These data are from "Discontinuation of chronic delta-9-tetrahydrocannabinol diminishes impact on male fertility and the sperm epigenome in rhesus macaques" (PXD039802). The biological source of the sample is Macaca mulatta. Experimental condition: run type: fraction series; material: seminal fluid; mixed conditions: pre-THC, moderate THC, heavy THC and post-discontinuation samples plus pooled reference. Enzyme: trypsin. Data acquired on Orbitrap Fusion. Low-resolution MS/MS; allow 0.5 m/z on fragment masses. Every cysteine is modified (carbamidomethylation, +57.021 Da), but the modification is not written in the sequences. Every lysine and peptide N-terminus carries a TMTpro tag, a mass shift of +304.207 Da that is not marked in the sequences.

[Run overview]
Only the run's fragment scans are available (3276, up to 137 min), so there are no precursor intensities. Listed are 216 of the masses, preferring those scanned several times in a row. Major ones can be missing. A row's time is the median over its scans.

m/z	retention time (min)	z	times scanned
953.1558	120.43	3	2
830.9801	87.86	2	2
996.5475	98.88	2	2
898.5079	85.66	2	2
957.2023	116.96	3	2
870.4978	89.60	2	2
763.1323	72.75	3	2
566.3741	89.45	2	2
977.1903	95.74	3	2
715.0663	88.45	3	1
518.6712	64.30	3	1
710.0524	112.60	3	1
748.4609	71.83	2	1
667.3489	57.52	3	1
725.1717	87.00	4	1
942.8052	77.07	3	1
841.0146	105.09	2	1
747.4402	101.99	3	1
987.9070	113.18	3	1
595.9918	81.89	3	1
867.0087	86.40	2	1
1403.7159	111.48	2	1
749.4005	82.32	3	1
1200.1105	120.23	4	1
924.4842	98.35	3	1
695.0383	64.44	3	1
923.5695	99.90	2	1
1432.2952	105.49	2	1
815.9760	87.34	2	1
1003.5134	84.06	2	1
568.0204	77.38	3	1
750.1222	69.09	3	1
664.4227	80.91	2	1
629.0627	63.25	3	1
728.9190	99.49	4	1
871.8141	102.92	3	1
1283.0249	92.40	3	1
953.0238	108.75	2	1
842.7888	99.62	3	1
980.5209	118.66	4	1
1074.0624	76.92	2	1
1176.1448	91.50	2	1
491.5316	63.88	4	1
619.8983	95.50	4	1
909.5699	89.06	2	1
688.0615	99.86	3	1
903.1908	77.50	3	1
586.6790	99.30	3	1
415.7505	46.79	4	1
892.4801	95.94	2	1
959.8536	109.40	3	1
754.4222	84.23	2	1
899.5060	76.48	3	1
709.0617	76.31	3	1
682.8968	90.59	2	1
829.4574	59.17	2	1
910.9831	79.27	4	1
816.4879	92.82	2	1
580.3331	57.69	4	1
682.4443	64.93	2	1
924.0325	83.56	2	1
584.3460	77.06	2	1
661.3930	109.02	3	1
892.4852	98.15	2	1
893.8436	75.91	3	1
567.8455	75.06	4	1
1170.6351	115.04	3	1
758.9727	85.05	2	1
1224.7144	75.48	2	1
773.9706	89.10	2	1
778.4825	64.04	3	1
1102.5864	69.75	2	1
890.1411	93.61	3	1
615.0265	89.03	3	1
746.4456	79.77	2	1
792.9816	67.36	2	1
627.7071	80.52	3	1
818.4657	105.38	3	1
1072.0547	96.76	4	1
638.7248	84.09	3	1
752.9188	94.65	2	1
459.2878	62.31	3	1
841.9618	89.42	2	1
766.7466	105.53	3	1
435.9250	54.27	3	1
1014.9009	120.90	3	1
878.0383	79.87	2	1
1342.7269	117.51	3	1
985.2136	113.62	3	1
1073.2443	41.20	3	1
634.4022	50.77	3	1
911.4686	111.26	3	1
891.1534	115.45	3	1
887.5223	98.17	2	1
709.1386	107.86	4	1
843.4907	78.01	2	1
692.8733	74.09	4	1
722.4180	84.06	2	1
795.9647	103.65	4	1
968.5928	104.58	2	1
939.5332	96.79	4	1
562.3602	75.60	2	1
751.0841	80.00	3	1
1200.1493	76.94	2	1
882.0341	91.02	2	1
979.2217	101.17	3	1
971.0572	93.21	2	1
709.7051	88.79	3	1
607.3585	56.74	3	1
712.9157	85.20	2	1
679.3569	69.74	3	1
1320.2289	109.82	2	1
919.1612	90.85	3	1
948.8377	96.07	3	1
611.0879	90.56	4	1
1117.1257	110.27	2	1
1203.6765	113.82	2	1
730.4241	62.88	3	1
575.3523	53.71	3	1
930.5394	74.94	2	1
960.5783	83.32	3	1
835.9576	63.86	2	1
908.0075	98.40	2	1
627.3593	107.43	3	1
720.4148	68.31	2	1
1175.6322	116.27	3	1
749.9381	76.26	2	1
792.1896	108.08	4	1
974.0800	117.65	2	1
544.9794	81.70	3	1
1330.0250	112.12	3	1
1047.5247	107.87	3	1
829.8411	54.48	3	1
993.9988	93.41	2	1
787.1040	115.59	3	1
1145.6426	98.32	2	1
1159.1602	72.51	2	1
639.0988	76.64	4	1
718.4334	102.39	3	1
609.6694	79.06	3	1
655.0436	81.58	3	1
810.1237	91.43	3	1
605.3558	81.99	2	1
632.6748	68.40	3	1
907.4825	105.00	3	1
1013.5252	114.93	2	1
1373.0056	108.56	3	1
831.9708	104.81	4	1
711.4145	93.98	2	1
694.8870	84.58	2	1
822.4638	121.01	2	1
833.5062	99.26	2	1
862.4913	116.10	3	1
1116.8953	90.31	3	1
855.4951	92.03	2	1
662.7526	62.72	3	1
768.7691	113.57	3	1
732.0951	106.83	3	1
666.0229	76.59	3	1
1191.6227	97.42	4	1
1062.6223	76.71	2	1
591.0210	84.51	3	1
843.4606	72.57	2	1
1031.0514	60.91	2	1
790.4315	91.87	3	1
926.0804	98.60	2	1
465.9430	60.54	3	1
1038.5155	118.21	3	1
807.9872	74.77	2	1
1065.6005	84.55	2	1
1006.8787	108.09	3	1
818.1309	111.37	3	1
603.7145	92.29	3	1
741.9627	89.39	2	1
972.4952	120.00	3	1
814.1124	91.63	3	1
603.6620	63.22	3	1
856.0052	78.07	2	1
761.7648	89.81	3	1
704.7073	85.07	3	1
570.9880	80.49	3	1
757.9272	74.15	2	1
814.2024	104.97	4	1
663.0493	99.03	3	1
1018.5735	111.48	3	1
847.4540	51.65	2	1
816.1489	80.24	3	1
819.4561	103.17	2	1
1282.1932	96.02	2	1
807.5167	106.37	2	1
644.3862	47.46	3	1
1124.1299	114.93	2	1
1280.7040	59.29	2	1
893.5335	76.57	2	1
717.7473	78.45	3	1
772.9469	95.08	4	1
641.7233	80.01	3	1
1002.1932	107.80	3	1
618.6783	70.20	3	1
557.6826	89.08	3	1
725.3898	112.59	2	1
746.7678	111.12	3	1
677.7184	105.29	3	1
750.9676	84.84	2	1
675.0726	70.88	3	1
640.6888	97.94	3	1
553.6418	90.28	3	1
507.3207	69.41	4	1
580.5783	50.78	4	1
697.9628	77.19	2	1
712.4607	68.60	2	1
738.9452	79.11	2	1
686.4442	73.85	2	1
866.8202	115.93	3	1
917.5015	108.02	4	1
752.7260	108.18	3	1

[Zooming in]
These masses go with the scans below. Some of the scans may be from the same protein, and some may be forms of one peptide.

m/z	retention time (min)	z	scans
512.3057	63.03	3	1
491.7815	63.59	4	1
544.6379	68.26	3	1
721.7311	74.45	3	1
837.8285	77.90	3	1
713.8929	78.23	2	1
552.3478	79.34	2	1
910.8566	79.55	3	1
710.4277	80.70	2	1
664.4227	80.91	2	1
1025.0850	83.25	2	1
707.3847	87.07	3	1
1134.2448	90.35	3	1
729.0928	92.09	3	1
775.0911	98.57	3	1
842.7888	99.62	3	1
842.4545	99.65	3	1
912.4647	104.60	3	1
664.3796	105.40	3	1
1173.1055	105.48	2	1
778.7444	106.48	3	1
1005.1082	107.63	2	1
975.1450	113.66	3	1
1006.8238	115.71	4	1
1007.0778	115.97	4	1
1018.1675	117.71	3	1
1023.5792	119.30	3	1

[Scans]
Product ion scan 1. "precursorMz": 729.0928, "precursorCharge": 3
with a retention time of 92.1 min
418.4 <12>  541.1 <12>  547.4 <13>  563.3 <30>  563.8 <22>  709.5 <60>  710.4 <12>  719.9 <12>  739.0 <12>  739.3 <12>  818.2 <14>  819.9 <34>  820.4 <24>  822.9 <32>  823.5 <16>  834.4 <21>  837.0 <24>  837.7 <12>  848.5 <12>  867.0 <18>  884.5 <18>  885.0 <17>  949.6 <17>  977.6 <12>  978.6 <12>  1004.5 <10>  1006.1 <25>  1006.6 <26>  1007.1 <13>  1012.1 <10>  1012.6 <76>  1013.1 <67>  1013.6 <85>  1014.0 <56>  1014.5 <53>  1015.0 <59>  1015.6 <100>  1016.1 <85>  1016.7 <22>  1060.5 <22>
Interpreted peaks: 709.5 y6; 978.6 y8 +LR; 563.3 y9++ +F; 719.9 y12++ +SPE; 819.9 y14++ +SL; 884.5 y15++ +E; 418.4 b1 +L; 547.4 b2 +E; 834.4 b5 +SLS; 1060.5 b7 +PE; 739.0 b10++ +FLR; 837.0 b12++ +PV; 949.6 b14++ +PQ; 1006.1 b15++ +L; 848.5 y7-NH3; 710.4 y6 M+1
Candidate: LESLSPEFLRPVPQLR, probability 99%
Source protein: Leucine rich alpha-2-glycoprotein 1 (LRG1, F7HCV8)

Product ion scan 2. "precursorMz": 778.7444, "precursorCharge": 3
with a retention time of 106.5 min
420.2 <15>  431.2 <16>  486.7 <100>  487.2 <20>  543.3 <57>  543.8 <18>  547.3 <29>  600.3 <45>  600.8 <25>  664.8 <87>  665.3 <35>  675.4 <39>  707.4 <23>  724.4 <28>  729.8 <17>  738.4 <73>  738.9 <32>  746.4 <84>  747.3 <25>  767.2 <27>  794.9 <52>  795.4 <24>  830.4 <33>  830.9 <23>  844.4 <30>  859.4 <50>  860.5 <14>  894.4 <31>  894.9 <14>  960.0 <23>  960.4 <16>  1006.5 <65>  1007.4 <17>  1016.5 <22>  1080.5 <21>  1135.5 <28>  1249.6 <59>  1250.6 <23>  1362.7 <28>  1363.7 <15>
Interpreted peaks: 547.3 y4; 675.4 y5 +Q; 746.4 y6 +A; 859.4 y7 +L; 1006.5 y8 +F; 1135.5 y9 +E; 1249.6 y10 +N; 1362.7 y11 +L; 420.2 b1 +D; 707.4 b4 +LSS; 844.4 b5 +H; 486.7 b6++ +Q; 600.3 b8++ +LN; 664.8 b9++ +E; 738.4 b10++ +F; 794.9 b11++ +L; 830.4 b12++ +A; 894.4 b13++ +Q; 960.0 b14++ +M; 1016.5 b15++ +L; 1080.5 b16++ +Q; 543.3 b7++ or y13+++; 747.3 y6 M+1; 860.5 y7 M+1; 1007.4 y8 M+1; 1250.6 y10 M+1; 1363.7 y11 M+1
Candidate: DLSSHQLNEFLAQMLQR, probability 99%
Source protein: Leukotriene A(4) hydrolase (LTA4H, I0FLC3)

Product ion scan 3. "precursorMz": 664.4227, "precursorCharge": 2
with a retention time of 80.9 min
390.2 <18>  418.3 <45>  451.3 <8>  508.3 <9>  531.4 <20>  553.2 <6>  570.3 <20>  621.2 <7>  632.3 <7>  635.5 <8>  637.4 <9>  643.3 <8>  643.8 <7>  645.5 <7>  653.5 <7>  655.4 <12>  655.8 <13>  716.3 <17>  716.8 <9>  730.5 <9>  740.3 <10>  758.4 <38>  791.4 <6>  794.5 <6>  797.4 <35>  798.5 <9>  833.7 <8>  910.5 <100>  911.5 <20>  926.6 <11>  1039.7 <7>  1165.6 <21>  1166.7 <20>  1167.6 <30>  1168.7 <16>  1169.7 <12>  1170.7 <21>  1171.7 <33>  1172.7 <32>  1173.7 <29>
Interpreted peaks: 740.3 y7; 797.4 y8 +G; 910.5 y9 +I; 418.3 b1 +I; 531.4 b2 +I; 645.5 b4 +GG; 758.4 b5 +L; 926.6 b7 +PA; 1039.7 b8 +L; 553.2 y5-NH3; 390.2 a1; 730.5 a5; 570.3 y5 or b3-H2O; 655.4 precursor-H2O++; 798.5 y8 M+1; 911.5 y9 M+1
Candidate: IIGGLPALNR, probability 99%
Source protein: Serine protease 45, pseudo (PRSS45P, A0A5F7ZBL5)

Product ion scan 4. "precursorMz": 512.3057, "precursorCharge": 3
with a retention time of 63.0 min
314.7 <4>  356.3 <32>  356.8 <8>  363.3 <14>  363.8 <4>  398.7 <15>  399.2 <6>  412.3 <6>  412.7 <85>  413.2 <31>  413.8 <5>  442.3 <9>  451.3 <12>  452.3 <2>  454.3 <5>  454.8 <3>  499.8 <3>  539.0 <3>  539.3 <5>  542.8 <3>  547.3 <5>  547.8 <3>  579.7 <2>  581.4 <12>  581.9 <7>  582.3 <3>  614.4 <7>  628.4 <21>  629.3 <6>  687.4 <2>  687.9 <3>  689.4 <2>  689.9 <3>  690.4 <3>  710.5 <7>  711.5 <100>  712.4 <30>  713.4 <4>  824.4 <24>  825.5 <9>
Interpreted peaks: 451.3 y1 +K; 614.4 y2 +Y; 711.5 y3 +P; 356.3 y3++; 454.3 y5++ +PV; 547.3 y6++ +W; 442.3 b1 +H; 628.4 b2 +W; 314.7 b2++; 363.3 b3++ +P; 824.4 b4 +V; 412.7 b4++; 542.8 b6++ +PY; 629.3 b2 M+1; 712.4 y3 M+1; 825.5 b4 M+1
Candidate: HWPVPYK, probability 99%
Source protein: Bis(monoacylglycero)phosphate synthase CLN5 (CLN5, A0A5F7ZD13)

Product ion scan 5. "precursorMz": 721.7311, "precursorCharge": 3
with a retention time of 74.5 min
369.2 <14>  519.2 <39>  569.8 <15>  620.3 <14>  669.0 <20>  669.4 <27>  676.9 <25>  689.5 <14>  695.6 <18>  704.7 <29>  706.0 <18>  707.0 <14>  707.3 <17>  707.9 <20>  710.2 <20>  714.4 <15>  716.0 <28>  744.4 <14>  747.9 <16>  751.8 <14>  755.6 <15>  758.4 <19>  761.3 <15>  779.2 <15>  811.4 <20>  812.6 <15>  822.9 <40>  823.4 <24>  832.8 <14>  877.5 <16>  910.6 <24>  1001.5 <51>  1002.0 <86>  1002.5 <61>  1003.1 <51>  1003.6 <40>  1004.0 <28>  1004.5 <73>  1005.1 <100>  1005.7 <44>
Interpreted peaks: 519.2 y4; 811.4 y6 +YE; 369.2 b1++ +K; 569.8 b4++ +WNT; 676.9 b6++ +TL; 758.4 b7++ +Y; 822.9 b8++ +E; 716.0 precursor-H2O+++
Candidate: KWNTTLYEGTWR, probability 99%
Source protein: Calpain-1 catalytic subunit (EGK_06019, G7NCF4)

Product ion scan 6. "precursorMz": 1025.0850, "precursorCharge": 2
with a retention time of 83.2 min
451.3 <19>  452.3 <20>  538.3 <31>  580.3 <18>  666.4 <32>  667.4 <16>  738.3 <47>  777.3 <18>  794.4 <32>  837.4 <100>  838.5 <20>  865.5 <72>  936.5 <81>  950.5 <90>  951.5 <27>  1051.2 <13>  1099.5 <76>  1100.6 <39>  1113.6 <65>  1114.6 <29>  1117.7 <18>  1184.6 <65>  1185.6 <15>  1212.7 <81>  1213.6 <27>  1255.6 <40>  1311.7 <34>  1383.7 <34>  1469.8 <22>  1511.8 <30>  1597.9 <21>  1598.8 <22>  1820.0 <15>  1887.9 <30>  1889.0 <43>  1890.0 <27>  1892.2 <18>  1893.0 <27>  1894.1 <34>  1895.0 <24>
Interpreted peaks: 451.3 y1 +K; 538.3 y2 +S; 666.4 y3 +Q; 794.4 y4 +Q; 865.5 y5 +A; 936.5 y6 +A; 1099.5 y7 +Y; 1212.7 y8 +L; 1311.7 y9 +V; 1469.8 y11 +SA; 1597.9 y12 +Q; 452.3 b1 +F; 580.3 b2 +Q; 667.4 b3 +S; 738.3 b4 +A; 837.4 b5 +V; 950.5 b6 +L; 1113.6 b7 +Y; 1184.6 b8 +A; 1255.6 b9 +A; 1383.7 b10 +Q; 1511.8 b11 +Q; 777.3 y4-NH3; 838.5 b5 M+1; 951.5 b6 M+1; 1100.6 y7 M+1; 1114.6 b7 M+1; 1185.6 b8 M+1; 1213.6 y8 M+1
Candidate: FQSAVLYAAQQSK, probability 99%
Source protein: Beta-mannosidase (MANBA, A0A1D5QDB9)

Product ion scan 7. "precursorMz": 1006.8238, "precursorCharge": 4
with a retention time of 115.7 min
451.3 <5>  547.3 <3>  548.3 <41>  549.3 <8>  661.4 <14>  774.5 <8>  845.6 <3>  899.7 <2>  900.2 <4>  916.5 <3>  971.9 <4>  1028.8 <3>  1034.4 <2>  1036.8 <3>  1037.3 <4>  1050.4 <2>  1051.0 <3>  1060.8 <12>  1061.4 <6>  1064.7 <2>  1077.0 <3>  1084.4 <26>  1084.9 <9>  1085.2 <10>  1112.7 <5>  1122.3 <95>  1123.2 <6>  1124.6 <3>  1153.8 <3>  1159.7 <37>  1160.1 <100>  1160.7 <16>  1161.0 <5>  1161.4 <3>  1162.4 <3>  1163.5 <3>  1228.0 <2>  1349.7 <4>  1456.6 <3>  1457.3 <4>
Interpreted peaks: 451.3 y1 +K; 548.3 y2 +P; 661.4 y3 +L; 774.5 y4 +I; 845.6 y5 +A; 916.5 y6 +A; 1112.7 y8 +PV; 1349.7 b17++; 1457.3 b19++ +QS; 1060.8 b22+++ +PVA; 1160.1 b25+++ +AIL; 1122.3 y24+++ or b24+++; 549.3 y2 M+1
Candidate: LIELDQYLDKDHYTLIDQSPVAAILPK, probability 90%
Source protein: Ectonucleotide pyrophosphatase/phosphodiesterase family member 5 (ENPP5, G7MPH5)

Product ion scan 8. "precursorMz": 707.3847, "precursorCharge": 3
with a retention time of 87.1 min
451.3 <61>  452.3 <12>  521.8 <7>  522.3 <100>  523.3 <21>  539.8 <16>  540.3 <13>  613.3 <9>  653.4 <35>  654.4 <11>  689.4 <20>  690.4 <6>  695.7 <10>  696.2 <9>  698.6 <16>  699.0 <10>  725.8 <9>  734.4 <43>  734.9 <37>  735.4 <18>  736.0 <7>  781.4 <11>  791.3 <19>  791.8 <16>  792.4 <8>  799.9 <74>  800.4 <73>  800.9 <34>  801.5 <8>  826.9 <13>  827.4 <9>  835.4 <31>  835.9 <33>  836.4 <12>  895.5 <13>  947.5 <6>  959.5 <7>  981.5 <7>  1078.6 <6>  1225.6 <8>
Interpreted peaks: 451.3 y1 +K; 522.3 y2 +A; 653.4 y3 +M; 781.4 y4 +Q; 895.5 y5 +N; 521.8 y6++ +F; 689.4 b4; 947.5 b7 +SGN; 1078.6 b8 +M; 539.8 b8++; 1225.6 b9 +F; 613.3 b9++; 734.4 b11++ +NQ; 799.9 b12++ +M; 835.9 b13++ +A; 725.8 b11-H2O++ or b11-NH3++; 826.9 b13-H2O++ or b13-NH3++; 452.3 y1 M+1; 523.3 y2 M+1; 654.4 y3 M+1; 690.4 b4 M+1
Candidate: VATISGNMFNQMAK, probability 99%
Source protein: Bis(monoacylglycero)phosphate synthase CLN5 (CLN5, A0A5F7ZD13)

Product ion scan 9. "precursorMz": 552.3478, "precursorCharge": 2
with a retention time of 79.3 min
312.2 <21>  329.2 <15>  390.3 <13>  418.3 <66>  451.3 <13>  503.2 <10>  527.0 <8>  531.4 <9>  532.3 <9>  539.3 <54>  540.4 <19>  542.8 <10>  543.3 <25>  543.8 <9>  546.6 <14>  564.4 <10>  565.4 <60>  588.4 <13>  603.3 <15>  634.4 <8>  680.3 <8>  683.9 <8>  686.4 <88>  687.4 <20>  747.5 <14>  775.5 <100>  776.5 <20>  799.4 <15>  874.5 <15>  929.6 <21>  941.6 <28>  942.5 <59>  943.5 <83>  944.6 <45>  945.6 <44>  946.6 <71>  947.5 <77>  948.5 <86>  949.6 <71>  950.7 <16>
Interpreted peaks: 329.2 y3 +PGR; 539.3 y5 +PL; 686.4 y6 +F; 418.3 b1 +L; 565.4 b2 +F; 775.5 b4 +PL; 929.6 b6 +PG; 312.2 y3-NH3; 390.3 a1; 634.4 a3; 747.5 a4; 543.3 precursor-H2O++; 540.4 y5 M+1; 687.4 y6 M+1; 776.5 b4 M+1
Candidate: LFPLPGR, probability 95%
Source protein: Multiple epidermal growth factor-like domains protein 8 (MEGF8, A0A1D5Q5S1)

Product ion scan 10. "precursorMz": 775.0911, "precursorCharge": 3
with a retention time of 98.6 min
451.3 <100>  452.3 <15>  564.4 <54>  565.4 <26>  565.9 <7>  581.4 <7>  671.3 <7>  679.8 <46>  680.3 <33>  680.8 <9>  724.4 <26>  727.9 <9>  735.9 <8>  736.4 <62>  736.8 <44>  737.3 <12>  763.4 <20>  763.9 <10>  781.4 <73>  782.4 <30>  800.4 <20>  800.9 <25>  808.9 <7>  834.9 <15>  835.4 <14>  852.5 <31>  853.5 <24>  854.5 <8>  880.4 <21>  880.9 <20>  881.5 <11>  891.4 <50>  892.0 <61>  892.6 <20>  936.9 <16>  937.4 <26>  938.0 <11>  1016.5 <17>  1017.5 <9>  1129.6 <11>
Interpreted peaks: 451.3 y1 +K; 564.4 y2 +I; 724.4 y3 +C; 781.4 y4 +G; 852.5 y5 +A; 735.9 y10++; 581.4 b2 +LY; 1016.5 b6; 1129.6 b7 +L; 679.8 b9++ +ND; 736.8 b10++ +L; 800.9 b12++ +AG; 880.4 b13++ +C; 937.4 b14++ +I; 835.4 b5-H2O or y5-NH3; 452.3 y1 M+1; 1017.5 b6 M+1
Candidate: LYSNAYLNDLAGCIK, probability 99%
Source protein: aldehyde dehydrogenase (NAD(+)) (ALDH1A1, A0A5F7ZL92)

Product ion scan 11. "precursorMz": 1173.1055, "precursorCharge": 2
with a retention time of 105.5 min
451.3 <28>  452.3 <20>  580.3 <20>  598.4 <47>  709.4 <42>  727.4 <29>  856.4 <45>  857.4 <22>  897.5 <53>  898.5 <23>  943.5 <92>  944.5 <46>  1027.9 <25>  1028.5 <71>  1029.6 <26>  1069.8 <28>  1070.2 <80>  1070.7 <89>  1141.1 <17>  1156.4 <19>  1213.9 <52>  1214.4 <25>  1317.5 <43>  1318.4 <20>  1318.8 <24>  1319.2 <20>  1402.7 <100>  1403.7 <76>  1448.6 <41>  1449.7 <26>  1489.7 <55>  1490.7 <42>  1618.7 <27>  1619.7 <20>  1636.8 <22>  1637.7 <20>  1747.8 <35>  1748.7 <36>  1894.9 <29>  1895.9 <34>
Interpreted peaks: 451.3 y1 +K; 598.4 y2 +F; 727.4 y3 +E; 897.5 y5 +GL; 1028.5 y6 +M; 1402.7 y9 +PNY; 1489.7 y10 +S; 1636.8 y11 +F; 580.3 b2 +FQ; 709.4 b3 +E; 856.4 b4 +F; 943.5 b5 +S; 1317.5 b8 +PNY; 1448.6 b9 +M; 1618.7 b11 +GL; 1747.8 b12 +E; 1894.9 b13 +F; 857.4 b4 M+1; 898.5 y5 M+1; 944.5 b5 M+1; 1029.6 y6 M+1; 1318.4 b8 M+1; 1403.7 y9 M+1; 1449.7 b9 M+1; 1490.7 y10 M+1; 1619.7 b11 M+1; 1637.7 y11 M+1; 1748.7 b12 M+1; 1895.9 b13 M+1
Candidate: FQEFSPNYMGLEFK, probability 99%
Source protein: Ephrin-B1 (EFNB1, G7NRT3)

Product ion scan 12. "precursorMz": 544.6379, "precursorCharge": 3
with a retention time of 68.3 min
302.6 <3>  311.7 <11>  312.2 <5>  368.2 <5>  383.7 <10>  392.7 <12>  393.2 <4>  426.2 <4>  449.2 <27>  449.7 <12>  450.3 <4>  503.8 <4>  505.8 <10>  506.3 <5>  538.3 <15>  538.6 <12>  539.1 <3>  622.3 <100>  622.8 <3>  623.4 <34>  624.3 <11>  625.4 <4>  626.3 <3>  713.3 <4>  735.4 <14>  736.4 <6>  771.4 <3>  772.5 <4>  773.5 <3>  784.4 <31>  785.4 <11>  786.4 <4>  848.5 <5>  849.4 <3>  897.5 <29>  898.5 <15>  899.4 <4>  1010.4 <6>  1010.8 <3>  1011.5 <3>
Interpreted peaks: 312.2 y2 +HR; 426.2 y3 +N; 622.3 y5 +PV; 311.7 y5++; 735.4 y6 +L; 368.2 y6++; 848.5 y7 +L; 713.3 b3 +FCT; 784.4 b4 +A; 392.7 b4++; 897.5 b5 +L; 449.2 b5++; 1010.4 b6 +L; 505.8 b6++; 538.6 precursor-H2O+++; 736.4 y6 M+1; 785.4 b4 M+1; 898.5 b5 M+1
Candidate: FCTALLPVNHR, probability 99%
Source protein: Phospholipase A1 member A (PLA1A, F6REC7)

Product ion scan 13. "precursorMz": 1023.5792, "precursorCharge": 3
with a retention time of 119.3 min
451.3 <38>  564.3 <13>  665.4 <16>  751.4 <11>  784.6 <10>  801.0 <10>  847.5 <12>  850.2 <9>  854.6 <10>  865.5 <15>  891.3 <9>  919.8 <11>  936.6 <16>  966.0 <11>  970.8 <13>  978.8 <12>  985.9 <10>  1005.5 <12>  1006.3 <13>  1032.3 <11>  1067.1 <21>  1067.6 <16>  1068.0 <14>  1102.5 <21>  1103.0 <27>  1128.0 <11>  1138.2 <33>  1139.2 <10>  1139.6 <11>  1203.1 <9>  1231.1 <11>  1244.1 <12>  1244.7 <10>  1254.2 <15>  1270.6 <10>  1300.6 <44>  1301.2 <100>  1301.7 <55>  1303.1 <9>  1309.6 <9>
Interpreted peaks: 451.3 y1 +K; 564.3 y2 +L; 665.4 y3 +T; 865.5 y5 +AE; 936.6 y6 +A; 1128.0 y18++; 1270.6 b9; 751.4 b11++ +DD; 1067.1 b17++; 1102.5 b18++ +A; 1138.2 b19++ +A; 1203.1 b20++ +E; 1309.6 b22++ +TL; 847.5 y5-H2O; 1139.6 b8-H2O; 966.0 b15-H2O++; 1244.1 b21-H2O++; 1301.2 b22-H2O++
Candidate: IAIIVDDIIDDVDSFLAAAETLK, probability 90%
Source protein: Phosphoribosyl pyrophosphate synthase-associated protein 2 (PRPSAP2, A0A5F8ALD5)

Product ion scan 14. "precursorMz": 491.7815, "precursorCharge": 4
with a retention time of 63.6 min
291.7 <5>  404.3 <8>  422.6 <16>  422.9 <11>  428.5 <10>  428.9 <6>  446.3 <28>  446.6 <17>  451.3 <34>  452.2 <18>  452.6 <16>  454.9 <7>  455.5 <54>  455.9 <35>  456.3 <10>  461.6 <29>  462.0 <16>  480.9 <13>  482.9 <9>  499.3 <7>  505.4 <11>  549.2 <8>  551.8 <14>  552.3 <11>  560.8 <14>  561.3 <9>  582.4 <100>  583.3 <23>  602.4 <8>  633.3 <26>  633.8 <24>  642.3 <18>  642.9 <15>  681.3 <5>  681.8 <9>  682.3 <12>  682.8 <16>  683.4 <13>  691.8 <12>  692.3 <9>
Interpreted peaks: 451.3 y1 +K; 582.4 y2 +M; 291.7 y2++; 681.8 y8++; 404.3 b1 +V; 602.4 b3 +PT; 560.8 b7++; 642.3 b8++ +Y; 428.9 b8+++; 691.8 b9++ +V; 633.3 y7++ or b8-H2O++; 583.3 y2 M+1
Candidate: VPTPHFHYVMK, probability 99%
Source protein: Ectonucleotide pyrophosphatase/phosphodiesterase family member 5 (ENPP5, G7MPH5)

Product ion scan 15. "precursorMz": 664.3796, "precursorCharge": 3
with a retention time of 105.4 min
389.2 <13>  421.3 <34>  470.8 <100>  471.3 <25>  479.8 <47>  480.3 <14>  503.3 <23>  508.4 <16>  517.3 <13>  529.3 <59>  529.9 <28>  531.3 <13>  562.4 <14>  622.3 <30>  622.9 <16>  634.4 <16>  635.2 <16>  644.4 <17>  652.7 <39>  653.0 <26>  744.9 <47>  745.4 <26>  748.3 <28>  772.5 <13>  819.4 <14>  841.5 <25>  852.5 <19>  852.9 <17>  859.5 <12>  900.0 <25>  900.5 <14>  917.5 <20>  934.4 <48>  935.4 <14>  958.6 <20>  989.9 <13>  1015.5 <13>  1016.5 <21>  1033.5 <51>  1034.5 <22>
Interpreted peaks: 389.2 y3 +TLR; 503.3 y4 +N; 634.4 y5 +M; 748.3 y6 +N; 819.4 y7 +A; 934.4 y8 +D; 1033.5 y9 +V; 517.3 y9++; 531.3 b2 +LL; 644.4 b3 +L; 772.5 b4 +Q; 859.5 b5 +S; 958.6 b6 +V; 479.8 b6++; 529.3 b7++ +V; 622.3 b9++ +DA; 744.9 b11++ +NM; 852.5 b13++ +NT; 1015.5 y9-H2O; 1016.5 y9-NH3; 508.4 y9-H2O++; 841.5 b5-H2O; 900.0 b14-H2O++; 935.4 y8 M+1; 1034.5 y9 M+1
Candidate: LLLQSVVDANMNTLR, probability 99%
Source protein: Beta-mannosidase (MANBA, A0A1D5QDB9)

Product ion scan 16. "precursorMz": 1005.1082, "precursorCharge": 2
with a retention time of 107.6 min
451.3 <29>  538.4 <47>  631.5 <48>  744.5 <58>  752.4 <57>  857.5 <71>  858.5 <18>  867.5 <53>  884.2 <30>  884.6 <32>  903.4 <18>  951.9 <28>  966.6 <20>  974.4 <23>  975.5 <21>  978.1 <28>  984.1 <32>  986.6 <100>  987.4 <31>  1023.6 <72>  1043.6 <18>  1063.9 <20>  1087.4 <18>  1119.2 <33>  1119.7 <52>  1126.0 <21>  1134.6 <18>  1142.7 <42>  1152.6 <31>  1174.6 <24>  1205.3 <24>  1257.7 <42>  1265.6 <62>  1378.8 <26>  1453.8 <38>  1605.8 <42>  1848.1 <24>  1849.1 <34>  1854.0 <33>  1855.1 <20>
Interpreted peaks: 451.3 y1 +K; 538.4 y2 +S; 752.4 y4 +TI; 867.5 y5 +D; 966.6 y6 +V; 1023.6 y7 +G; 1152.6 y8 +E; 1265.6 y9 +L; 1378.8 y10 +I; 1605.8 y12 +NL; 631.5 b3 +VNL; 744.5 b4 +I; 857.5 b5 +L; 986.6 b6 +E; 1043.6 b7 +G; 1142.7 b8 +V; 1257.7 b9 +D; 1134.6 y8-H2O; 1453.8 b11-H2O; 858.5 b5 M+1; 987.4 b6 M+1
Candidate: VNLILEGVDTISK, probability 99%
Source protein: Beta-mannosidase (MANBA, A0A1D5QDB9)

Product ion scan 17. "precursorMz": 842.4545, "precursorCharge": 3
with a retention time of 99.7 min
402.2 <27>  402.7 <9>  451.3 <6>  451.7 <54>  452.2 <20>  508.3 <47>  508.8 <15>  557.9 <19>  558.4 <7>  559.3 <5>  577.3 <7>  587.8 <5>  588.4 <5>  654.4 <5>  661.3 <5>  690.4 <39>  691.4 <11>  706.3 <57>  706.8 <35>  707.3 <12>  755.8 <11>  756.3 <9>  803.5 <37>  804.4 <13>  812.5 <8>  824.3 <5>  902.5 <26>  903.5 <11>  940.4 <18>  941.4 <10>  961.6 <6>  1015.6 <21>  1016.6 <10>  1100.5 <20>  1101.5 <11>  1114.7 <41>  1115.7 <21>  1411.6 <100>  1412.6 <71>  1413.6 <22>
Interpreted peaks: 940.4 y7; 1100.5 y8 +C; 1411.6 y11 +PTL; 706.3 y11++; 755.8 y12++ +V; 812.5 y13++ +L; 577.3 b4; 690.4 b5 +L; 803.5 b6 +L; 402.2 b6++; 902.5 b7 +V; 451.7 b7++; 1015.6 b8 +L; 508.3 b8++; 1114.7 b9 +V; 557.9 b9++; 691.4 b5 M+1; 804.4 b6 M+1; 903.5 b7 M+1; 941.4 y7 M+1; 1016.6 b8 M+1; 1101.5 y8 M+1; 1115.7 b9 M+1; 1412.6 y11 M+1
Candidate: AGGSLLVLVPTLCPLCEEHR, probability 90%
Source protein: Multiple epidermal growth factor-like domains protein 8 (MEGF8, A0A1D5Q5S1)

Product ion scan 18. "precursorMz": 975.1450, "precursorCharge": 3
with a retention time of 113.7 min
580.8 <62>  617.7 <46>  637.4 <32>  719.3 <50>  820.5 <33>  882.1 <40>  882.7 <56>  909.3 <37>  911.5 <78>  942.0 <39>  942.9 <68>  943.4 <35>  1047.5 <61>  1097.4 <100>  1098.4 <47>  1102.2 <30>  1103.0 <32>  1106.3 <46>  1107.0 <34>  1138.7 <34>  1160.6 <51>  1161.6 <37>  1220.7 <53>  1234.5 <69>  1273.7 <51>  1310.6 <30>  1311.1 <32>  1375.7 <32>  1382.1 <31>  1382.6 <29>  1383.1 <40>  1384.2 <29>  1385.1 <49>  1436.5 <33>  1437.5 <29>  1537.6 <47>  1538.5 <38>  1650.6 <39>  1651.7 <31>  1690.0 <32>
Interpreted peaks: 909.3 y7; 1097.4 y9 +GM; 1234.5 y10 +H; 617.7 y10++; 1436.5 y12 +SD; 1537.6 y13 +T; 1650.6 y14 +I; 882.7 y15++ +I; 1103.0 y19++; 719.3 b3 +LWD; 820.5 b4 +T; 1047.5 b6 +LN; 1273.7 b8 +LI; 1690.0 b12; 942.9 b14++ +HG; 1310.6 b20++; 1160.6 b7 or y20++; 1098.4 y9 M+1; 1437.5 y12 M+1; 1538.5 y13 M+1; 1651.7 y14 M+1
Candidate: LWDTLNLIITSDHGMTQCSEER, probability 99%
Source protein: Ectonucleotide pyrophosphatase/phosphodiesterase family member 5 (ENPP5, G7MPH5)

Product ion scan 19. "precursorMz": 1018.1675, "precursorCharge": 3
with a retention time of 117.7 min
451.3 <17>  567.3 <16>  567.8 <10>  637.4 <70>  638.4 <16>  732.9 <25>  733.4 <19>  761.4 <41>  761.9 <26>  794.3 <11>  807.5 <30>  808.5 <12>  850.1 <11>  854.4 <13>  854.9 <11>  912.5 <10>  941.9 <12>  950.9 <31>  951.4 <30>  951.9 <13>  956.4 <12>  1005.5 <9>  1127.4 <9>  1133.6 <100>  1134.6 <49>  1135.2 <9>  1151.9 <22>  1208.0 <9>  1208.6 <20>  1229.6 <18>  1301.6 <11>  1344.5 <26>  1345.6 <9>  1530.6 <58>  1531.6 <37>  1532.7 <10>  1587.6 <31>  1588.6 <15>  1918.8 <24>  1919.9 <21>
Interpreted peaks: 451.3 y1 +K; 637.4 y2 +W; 807.5 y4 +GI; 1134.6 y7 +PTQ[Deamidated]; 567.8 y7++; 761.4 y11++; 854.9 y12++ +W; 912.5 y13++ +D; 1005.5 y14++ +W; 956.4 b5; 1229.6 b7 +SW; 1344.5 b8 +D; 1530.6 b9 +W; 1587.6 b10 +G; 794.3 b10++; 1918.8 b13 +PSF; 1151.9 b17++; 1208.6 b18++ +I; 950.9 b13-H2O++; 733.4 y10++ or y3-NH3; 638.4 y2 M+1; 808.5 y4 M+1; 1345.6 b8 M+1; 1531.6 b9 M+1; 1588.6 b10 M+1; 1919.9 b13 M+1
Candidate: EQCSFSWDWGPSFPTQ[Deamidated]GIWK, probability 65%; or EQCSFSWDWGPSFPTQGIWK isolated at M+1, probability 25%
Deamidation and a 13C precursor both add about 1 Da.
Source protein: Beta-mannosidase (MANBA, A0A1D5QDB9)

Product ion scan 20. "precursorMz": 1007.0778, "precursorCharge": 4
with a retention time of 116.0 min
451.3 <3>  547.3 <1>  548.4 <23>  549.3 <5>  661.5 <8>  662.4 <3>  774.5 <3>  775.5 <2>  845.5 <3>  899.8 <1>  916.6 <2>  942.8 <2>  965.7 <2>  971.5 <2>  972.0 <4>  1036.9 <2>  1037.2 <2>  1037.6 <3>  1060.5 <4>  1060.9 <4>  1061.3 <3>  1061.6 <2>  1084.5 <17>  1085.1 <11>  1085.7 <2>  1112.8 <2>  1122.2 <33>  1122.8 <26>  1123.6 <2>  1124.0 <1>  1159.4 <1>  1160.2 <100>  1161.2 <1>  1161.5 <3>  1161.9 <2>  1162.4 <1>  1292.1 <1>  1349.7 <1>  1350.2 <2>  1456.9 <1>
Interpreted peaks: 451.3 y1 +K; 548.4 y2 +P; 661.5 y3 +L; 774.5 y4 +I; 845.5 y5 +A; 916.6 y6 +A; 1112.8 y8 +PV; 1085.1 y23+++ or y17-NH3++; 1122.2 b24+++ or y24+++; 549.3 y2 M+1; 662.4 y3 M+1; 775.5 y4 M+1
Candidate: LIELDQYLDKDHYTLIDQSPVAAILPK isolated at M+1, probability 90%
Source protein: Ectonucleotide pyrophosphatase/phosphodiesterase family member 5 (ENPP5, G7MPH5)

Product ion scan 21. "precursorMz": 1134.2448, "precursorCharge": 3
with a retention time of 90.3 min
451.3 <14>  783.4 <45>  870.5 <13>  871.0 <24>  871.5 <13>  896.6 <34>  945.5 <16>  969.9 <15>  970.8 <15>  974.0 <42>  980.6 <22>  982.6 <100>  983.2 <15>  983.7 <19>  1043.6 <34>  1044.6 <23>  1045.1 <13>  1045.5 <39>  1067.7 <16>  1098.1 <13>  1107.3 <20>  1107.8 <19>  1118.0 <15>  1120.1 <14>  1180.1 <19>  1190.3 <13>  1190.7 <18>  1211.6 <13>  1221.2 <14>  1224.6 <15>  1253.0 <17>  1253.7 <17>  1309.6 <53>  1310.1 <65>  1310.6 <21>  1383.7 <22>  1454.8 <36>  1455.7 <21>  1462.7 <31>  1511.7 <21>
Interpreted peaks: 451.3 y1 +K; 783.4 y4 +CTA; 896.6 y5 +I; 1043.6 y6 +F; 1190.7 y7 +F; 1462.7 y10 +GSQ; 945.5 y14++; 974.0 y15++ +G; 980.6 b7; 1067.7 b8 +S; 1383.7 b11 +MAN; 1454.8 b12 +A; 1511.7 b13 +G; 969.9 b17++; 1253.0 b22++; 1310.1 b23++ +I; 1044.6 y6 M+1; 1455.7 b12 M+1
Candidate: HTGPGILSMANAGPNTN[Deamidated]GSQFFICTAK, probability 80%; or HTGPGILSMANAGPN[Deamidated]TNGSQFFICTAK, probability 10%
Positional isomers that this scan does not fully resolve.
Source protein: Peptidyl-prolyl cis-trans isomerase A (PPIA, P62940)

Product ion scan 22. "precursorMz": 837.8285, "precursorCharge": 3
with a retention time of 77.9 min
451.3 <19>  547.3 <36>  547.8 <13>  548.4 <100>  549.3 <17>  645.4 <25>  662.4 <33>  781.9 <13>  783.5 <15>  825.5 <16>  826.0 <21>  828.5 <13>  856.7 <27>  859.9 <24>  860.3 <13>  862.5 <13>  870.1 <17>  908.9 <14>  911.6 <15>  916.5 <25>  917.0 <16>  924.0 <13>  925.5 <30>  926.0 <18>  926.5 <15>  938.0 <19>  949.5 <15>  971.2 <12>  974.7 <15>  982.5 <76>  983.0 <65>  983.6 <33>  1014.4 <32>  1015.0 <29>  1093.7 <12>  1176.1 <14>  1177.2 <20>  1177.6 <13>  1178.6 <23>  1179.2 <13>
Interpreted peaks: 451.3 y1 +K; 548.4 y2 +P; 662.4 y3 +N; 862.5 y5 +SL; 949.5 y6 +S; 1093.7 b4; 547.3 b4++; 781.9 b8++; 825.5 b9++ +S; 925.5 b11++ +SL; 982.5 b12++ +N; 916.5 b11-H2O++; 645.4 b6++ or y3-NH3; 549.3 y2 M+1
Candidate: KNLEPVSWSSLNPK, probability 99%
Source protein: Ephrin-B1 (EFNB1, G7NRT3)

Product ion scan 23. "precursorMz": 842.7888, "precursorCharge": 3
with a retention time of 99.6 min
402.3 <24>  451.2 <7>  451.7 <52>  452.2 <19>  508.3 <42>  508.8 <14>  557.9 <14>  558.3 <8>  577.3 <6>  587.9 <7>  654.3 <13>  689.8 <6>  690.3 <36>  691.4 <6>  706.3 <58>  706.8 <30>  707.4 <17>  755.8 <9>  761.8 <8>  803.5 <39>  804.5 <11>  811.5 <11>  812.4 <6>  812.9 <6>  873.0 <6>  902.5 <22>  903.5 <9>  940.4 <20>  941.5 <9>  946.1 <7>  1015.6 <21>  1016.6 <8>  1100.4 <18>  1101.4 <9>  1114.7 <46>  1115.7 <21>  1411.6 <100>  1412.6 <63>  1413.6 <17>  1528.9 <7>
Interpreted peaks: 940.4 y7; 1100.4 y8 +C; 1411.6 y11 +PTL; 706.3 y11++; 755.8 y12++ +V; 577.3 b4; 690.3 b5 +L; 803.5 b6 +L; 402.3 b6++; 902.5 b7 +V; 451.7 b7++; 1015.6 b8 +L; 508.3 b8++; 1114.7 b9 +V; 557.9 b9++; 691.4 b5 M+1; 804.5 b6 M+1; 903.5 b7 M+1; 941.5 y7 M+1; 1016.6 b8 M+1; 1101.4 y8 M+1; 1115.7 b9 M+1; 1412.6 y11 M+1
Candidate: AGGSLLVLVPTLCPLCEEHR isolated at M+1, probability 90%
Source protein: Multiple epidermal growth factor-like domains protein 8 (MEGF8, A0A1D5Q5S1)

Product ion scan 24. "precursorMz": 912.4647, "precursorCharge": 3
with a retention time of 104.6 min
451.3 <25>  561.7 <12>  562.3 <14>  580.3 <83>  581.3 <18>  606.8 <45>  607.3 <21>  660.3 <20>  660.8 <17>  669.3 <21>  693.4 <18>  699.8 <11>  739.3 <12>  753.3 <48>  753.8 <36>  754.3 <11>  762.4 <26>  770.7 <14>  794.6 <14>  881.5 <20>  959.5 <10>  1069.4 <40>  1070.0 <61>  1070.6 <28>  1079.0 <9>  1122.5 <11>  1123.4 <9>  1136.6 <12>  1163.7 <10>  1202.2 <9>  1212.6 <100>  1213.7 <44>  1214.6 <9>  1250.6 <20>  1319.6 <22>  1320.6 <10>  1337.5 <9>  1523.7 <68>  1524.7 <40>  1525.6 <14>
Interpreted peaks: 451.3 y1 +K; 580.3 y2 +E; 693.4 y3 +L; 794.6 y4 +T; 881.5 y5 +S; 1212.6 y8 +PSF; 606.8 y8++; 699.8 y9++ +W; 739.3 b4; 959.5 b6 +YG; 1122.5 b7 +Y; 561.7 b7++; 1250.6 b8 +Q; 1337.5 b9 +S; 669.3 b9++; 1523.7 b10 +W; 762.4 b10++; 1079.0 b16++; 562.3 y2-H2O; 1319.6 b9-H2O; 660.3 b9-H2O++; 753.3 b10-H2O++; 1069.4 b16-H2O++; 581.3 y2 M+1; 1123.4 b7 M+1; 1213.7 y8 M+1; 1320.6 b9-H2O M+1; 1524.7 b10 M+1
Candidate: FASEYGYQSWPSFSTLEK, probability 99%
Source protein: Beta-mannosidase (MANBA, A0A1D5QDB9)

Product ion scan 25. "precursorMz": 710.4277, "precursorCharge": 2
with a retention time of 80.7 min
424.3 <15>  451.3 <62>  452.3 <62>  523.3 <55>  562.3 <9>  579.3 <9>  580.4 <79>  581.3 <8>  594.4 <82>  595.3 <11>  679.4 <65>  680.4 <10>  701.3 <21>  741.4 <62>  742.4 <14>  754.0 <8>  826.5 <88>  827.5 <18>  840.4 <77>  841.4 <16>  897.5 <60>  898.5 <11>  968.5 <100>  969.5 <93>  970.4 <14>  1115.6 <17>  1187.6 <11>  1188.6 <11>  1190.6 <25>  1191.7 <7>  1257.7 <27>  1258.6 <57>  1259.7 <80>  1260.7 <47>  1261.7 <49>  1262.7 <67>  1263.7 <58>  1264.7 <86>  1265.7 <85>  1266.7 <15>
Interpreted peaks: 451.3 y1 +K; 679.4 y3 +ID; 826.5 y4 +F; 897.5 y5 +A; 968.5 y6 +A; 523.3 b2 +FA; 594.4 b3 +A; 741.4 b4 +F; 424.3 a1; 701.3 precursor-H2O++; 595.3 b3 M+1; 680.4 y3 M+1; 742.4 b4 M+1; 827.5 y4 M+1; 898.5 y5 M+1
Candidate: FAAFIDK, probability 99%
Source protein: a variant or close relative of Keratin, type II cytoskeletal 5 (KRT5, F7HGY2)

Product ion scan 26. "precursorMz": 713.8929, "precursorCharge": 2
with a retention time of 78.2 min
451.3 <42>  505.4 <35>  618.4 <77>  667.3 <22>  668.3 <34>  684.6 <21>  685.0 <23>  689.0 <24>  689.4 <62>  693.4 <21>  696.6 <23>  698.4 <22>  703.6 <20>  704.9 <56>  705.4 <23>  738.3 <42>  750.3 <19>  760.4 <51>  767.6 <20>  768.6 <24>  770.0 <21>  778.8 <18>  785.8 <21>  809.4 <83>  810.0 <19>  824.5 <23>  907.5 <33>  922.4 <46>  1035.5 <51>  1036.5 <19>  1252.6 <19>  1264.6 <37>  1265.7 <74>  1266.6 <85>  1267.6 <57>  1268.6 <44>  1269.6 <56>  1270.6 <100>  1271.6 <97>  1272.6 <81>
Interpreted peaks: 667.3 y5; 738.3 y6 +A; 809.4 y7 +A; 922.4 y8 +I; 1035.5 y9 +L; 505.4 b2 +SL; 618.4 b3 +I; 689.4 b4 +A; 760.4 b5 +A; 907.5 b6 +F; 1252.6 b9 +CGQ; 704.9 precursor-H2O++; 1036.5 y9 M+1
Candidate: SLIAAFCGQR, probability 99%
Source protein: Multiple epidermal growth factor-like domains protein 8 (MEGF8, A0A1D5Q5S1)

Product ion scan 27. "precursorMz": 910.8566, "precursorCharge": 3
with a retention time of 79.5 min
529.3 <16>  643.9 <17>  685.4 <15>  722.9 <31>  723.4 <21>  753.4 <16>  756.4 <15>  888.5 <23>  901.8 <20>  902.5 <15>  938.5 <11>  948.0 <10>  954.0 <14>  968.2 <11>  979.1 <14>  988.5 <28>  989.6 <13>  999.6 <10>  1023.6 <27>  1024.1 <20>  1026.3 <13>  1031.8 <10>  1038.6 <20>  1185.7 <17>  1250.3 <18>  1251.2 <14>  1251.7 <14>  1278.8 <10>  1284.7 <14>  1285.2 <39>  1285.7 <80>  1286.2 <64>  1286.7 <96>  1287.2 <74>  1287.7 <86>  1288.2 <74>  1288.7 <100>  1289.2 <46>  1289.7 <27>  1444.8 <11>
Interpreted peaks: 753.4 y5; 1286.7 y10; 643.9 y10++; 988.5 y17++; 1023.6 y18++ +A; 1185.7 y21++ +PLL; 685.4 b4; 756.4 b5 +A; 1288.7 b11; 1444.8 b12 +R; 722.9 b12++; 979.1 y17-H2O++; 938.5 b7-H2O
Candidate: GPLLASLSGSTRPPPIEASSGK, probability 90%
Source protein: Multiple epidermal growth factor-like domains protein 8 (MEGF8, A0A1D5Q5S1)

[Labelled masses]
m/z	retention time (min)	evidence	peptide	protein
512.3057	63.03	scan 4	HWPVPYK	CLN5
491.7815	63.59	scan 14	VPTPHFHYVMK	ENPP5
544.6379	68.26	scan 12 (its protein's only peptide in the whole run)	FCTALLPVNHR	PLA1A (rests on one peptide)
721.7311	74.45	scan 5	KWNTTLYEGTWR	Calpain-1 catalytic subunit (G7NCF4)
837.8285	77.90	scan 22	KNLEPVSWSSLNPK	EFNB1
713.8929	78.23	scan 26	SLIAAFCGQR	MEGF8
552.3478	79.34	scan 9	LFPLPGR	MEGF8
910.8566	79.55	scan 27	GPLLASLSGSTRPPPIEASSGK	MEGF8
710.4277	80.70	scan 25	FAAFIDK	a variant or close relative of KRT5
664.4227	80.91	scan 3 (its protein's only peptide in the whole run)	IIGGLPALNR	PRSS45P (rests on one peptide)
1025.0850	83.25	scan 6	FQSAVLYAAQQSK	MANBA
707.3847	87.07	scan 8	VATISGNMFNQMAK	CLN5
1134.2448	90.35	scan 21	HTGPGILSMANAGPNTN[Deamidated]GSQFFICTAK (site uncertain)	PPIA
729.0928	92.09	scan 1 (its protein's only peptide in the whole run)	LESLSPEFLRPVPQLR	LRG1 (rests on one peptide)
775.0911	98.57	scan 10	LYSNAYLNDLAGCIK	ALDH1A1
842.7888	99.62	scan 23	AGGSLLVLVPTLCPLCEEHR isolated at M+1	MEGF8
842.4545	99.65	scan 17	AGGSLLVLVPTLCPLCEEHR	MEGF8
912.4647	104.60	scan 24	FASEYGYQSWPSFSTLEK	MANBA
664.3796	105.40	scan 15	LLLQSVVDANMNTLR	MANBA
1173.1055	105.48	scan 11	FQEFSPNYMGLEFK	EFNB1
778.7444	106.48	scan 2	DLSSHQLNEFLAQMLQR	LTA4H
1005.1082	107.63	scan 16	VNLILEGVDTISK	MANBA
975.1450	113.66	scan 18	LWDTLNLIITSDHGMTQCSEER	ENPP5
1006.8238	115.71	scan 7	LIELDQYLDKDHYTLIDQSPVAAILPK	ENPP5
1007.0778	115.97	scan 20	LIELDQYLDKDHYTLIDQSPVAAILPK isolated at M+1	ENPP5
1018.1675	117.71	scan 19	EQCSFSWDWGPSFPTQ[Deamidated]GIWK (uncertain)	MANBA
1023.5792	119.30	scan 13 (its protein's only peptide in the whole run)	IAIIVDDIIDDVDSFLAAAETLK	PRPSAP2 (rests on one peptide)

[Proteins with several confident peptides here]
- Scans 4 and 8: 2 peptides of Bis(monoacylglycero)phosphate synthase CLN5 (CLN5, A0A5F7ZD13). These scans cover residues 72-78 and 204-217 of its 378 residues.
- Scans 6, 15, 16, 19 and 24: 5 peptides of Beta-mannosidase (MANBA, A0A1D5QDB9). These scans cover residues 96-108, 144-156, 184-203, 374-388 and 551-568 of its 919 residues.
- Scans 7, 14, 18 and 20: 3 peptides of Ectonucleotide pyrophosphatase/phosphodiesterase family member 5 (ENPP5, G7MPH5). These scans cover residues 46-56 and 227-275 of its 477 residues.
- Scans 9, 17, 23, 26 and 27: 4 peptides of Multiple epidermal growth factor-like domains protein 8 (MEGF8, A0A1D5Q5S1). These scans cover residues 96-117, 791-797, 886-905 and 1361-1370 of its 2789 residues.
- Scans 11 and 22: 2 peptides of Ephrin-B1 (EFNB1, G7NRT3). These scans cover residues 30-43 and 114-127 of its 346 residues.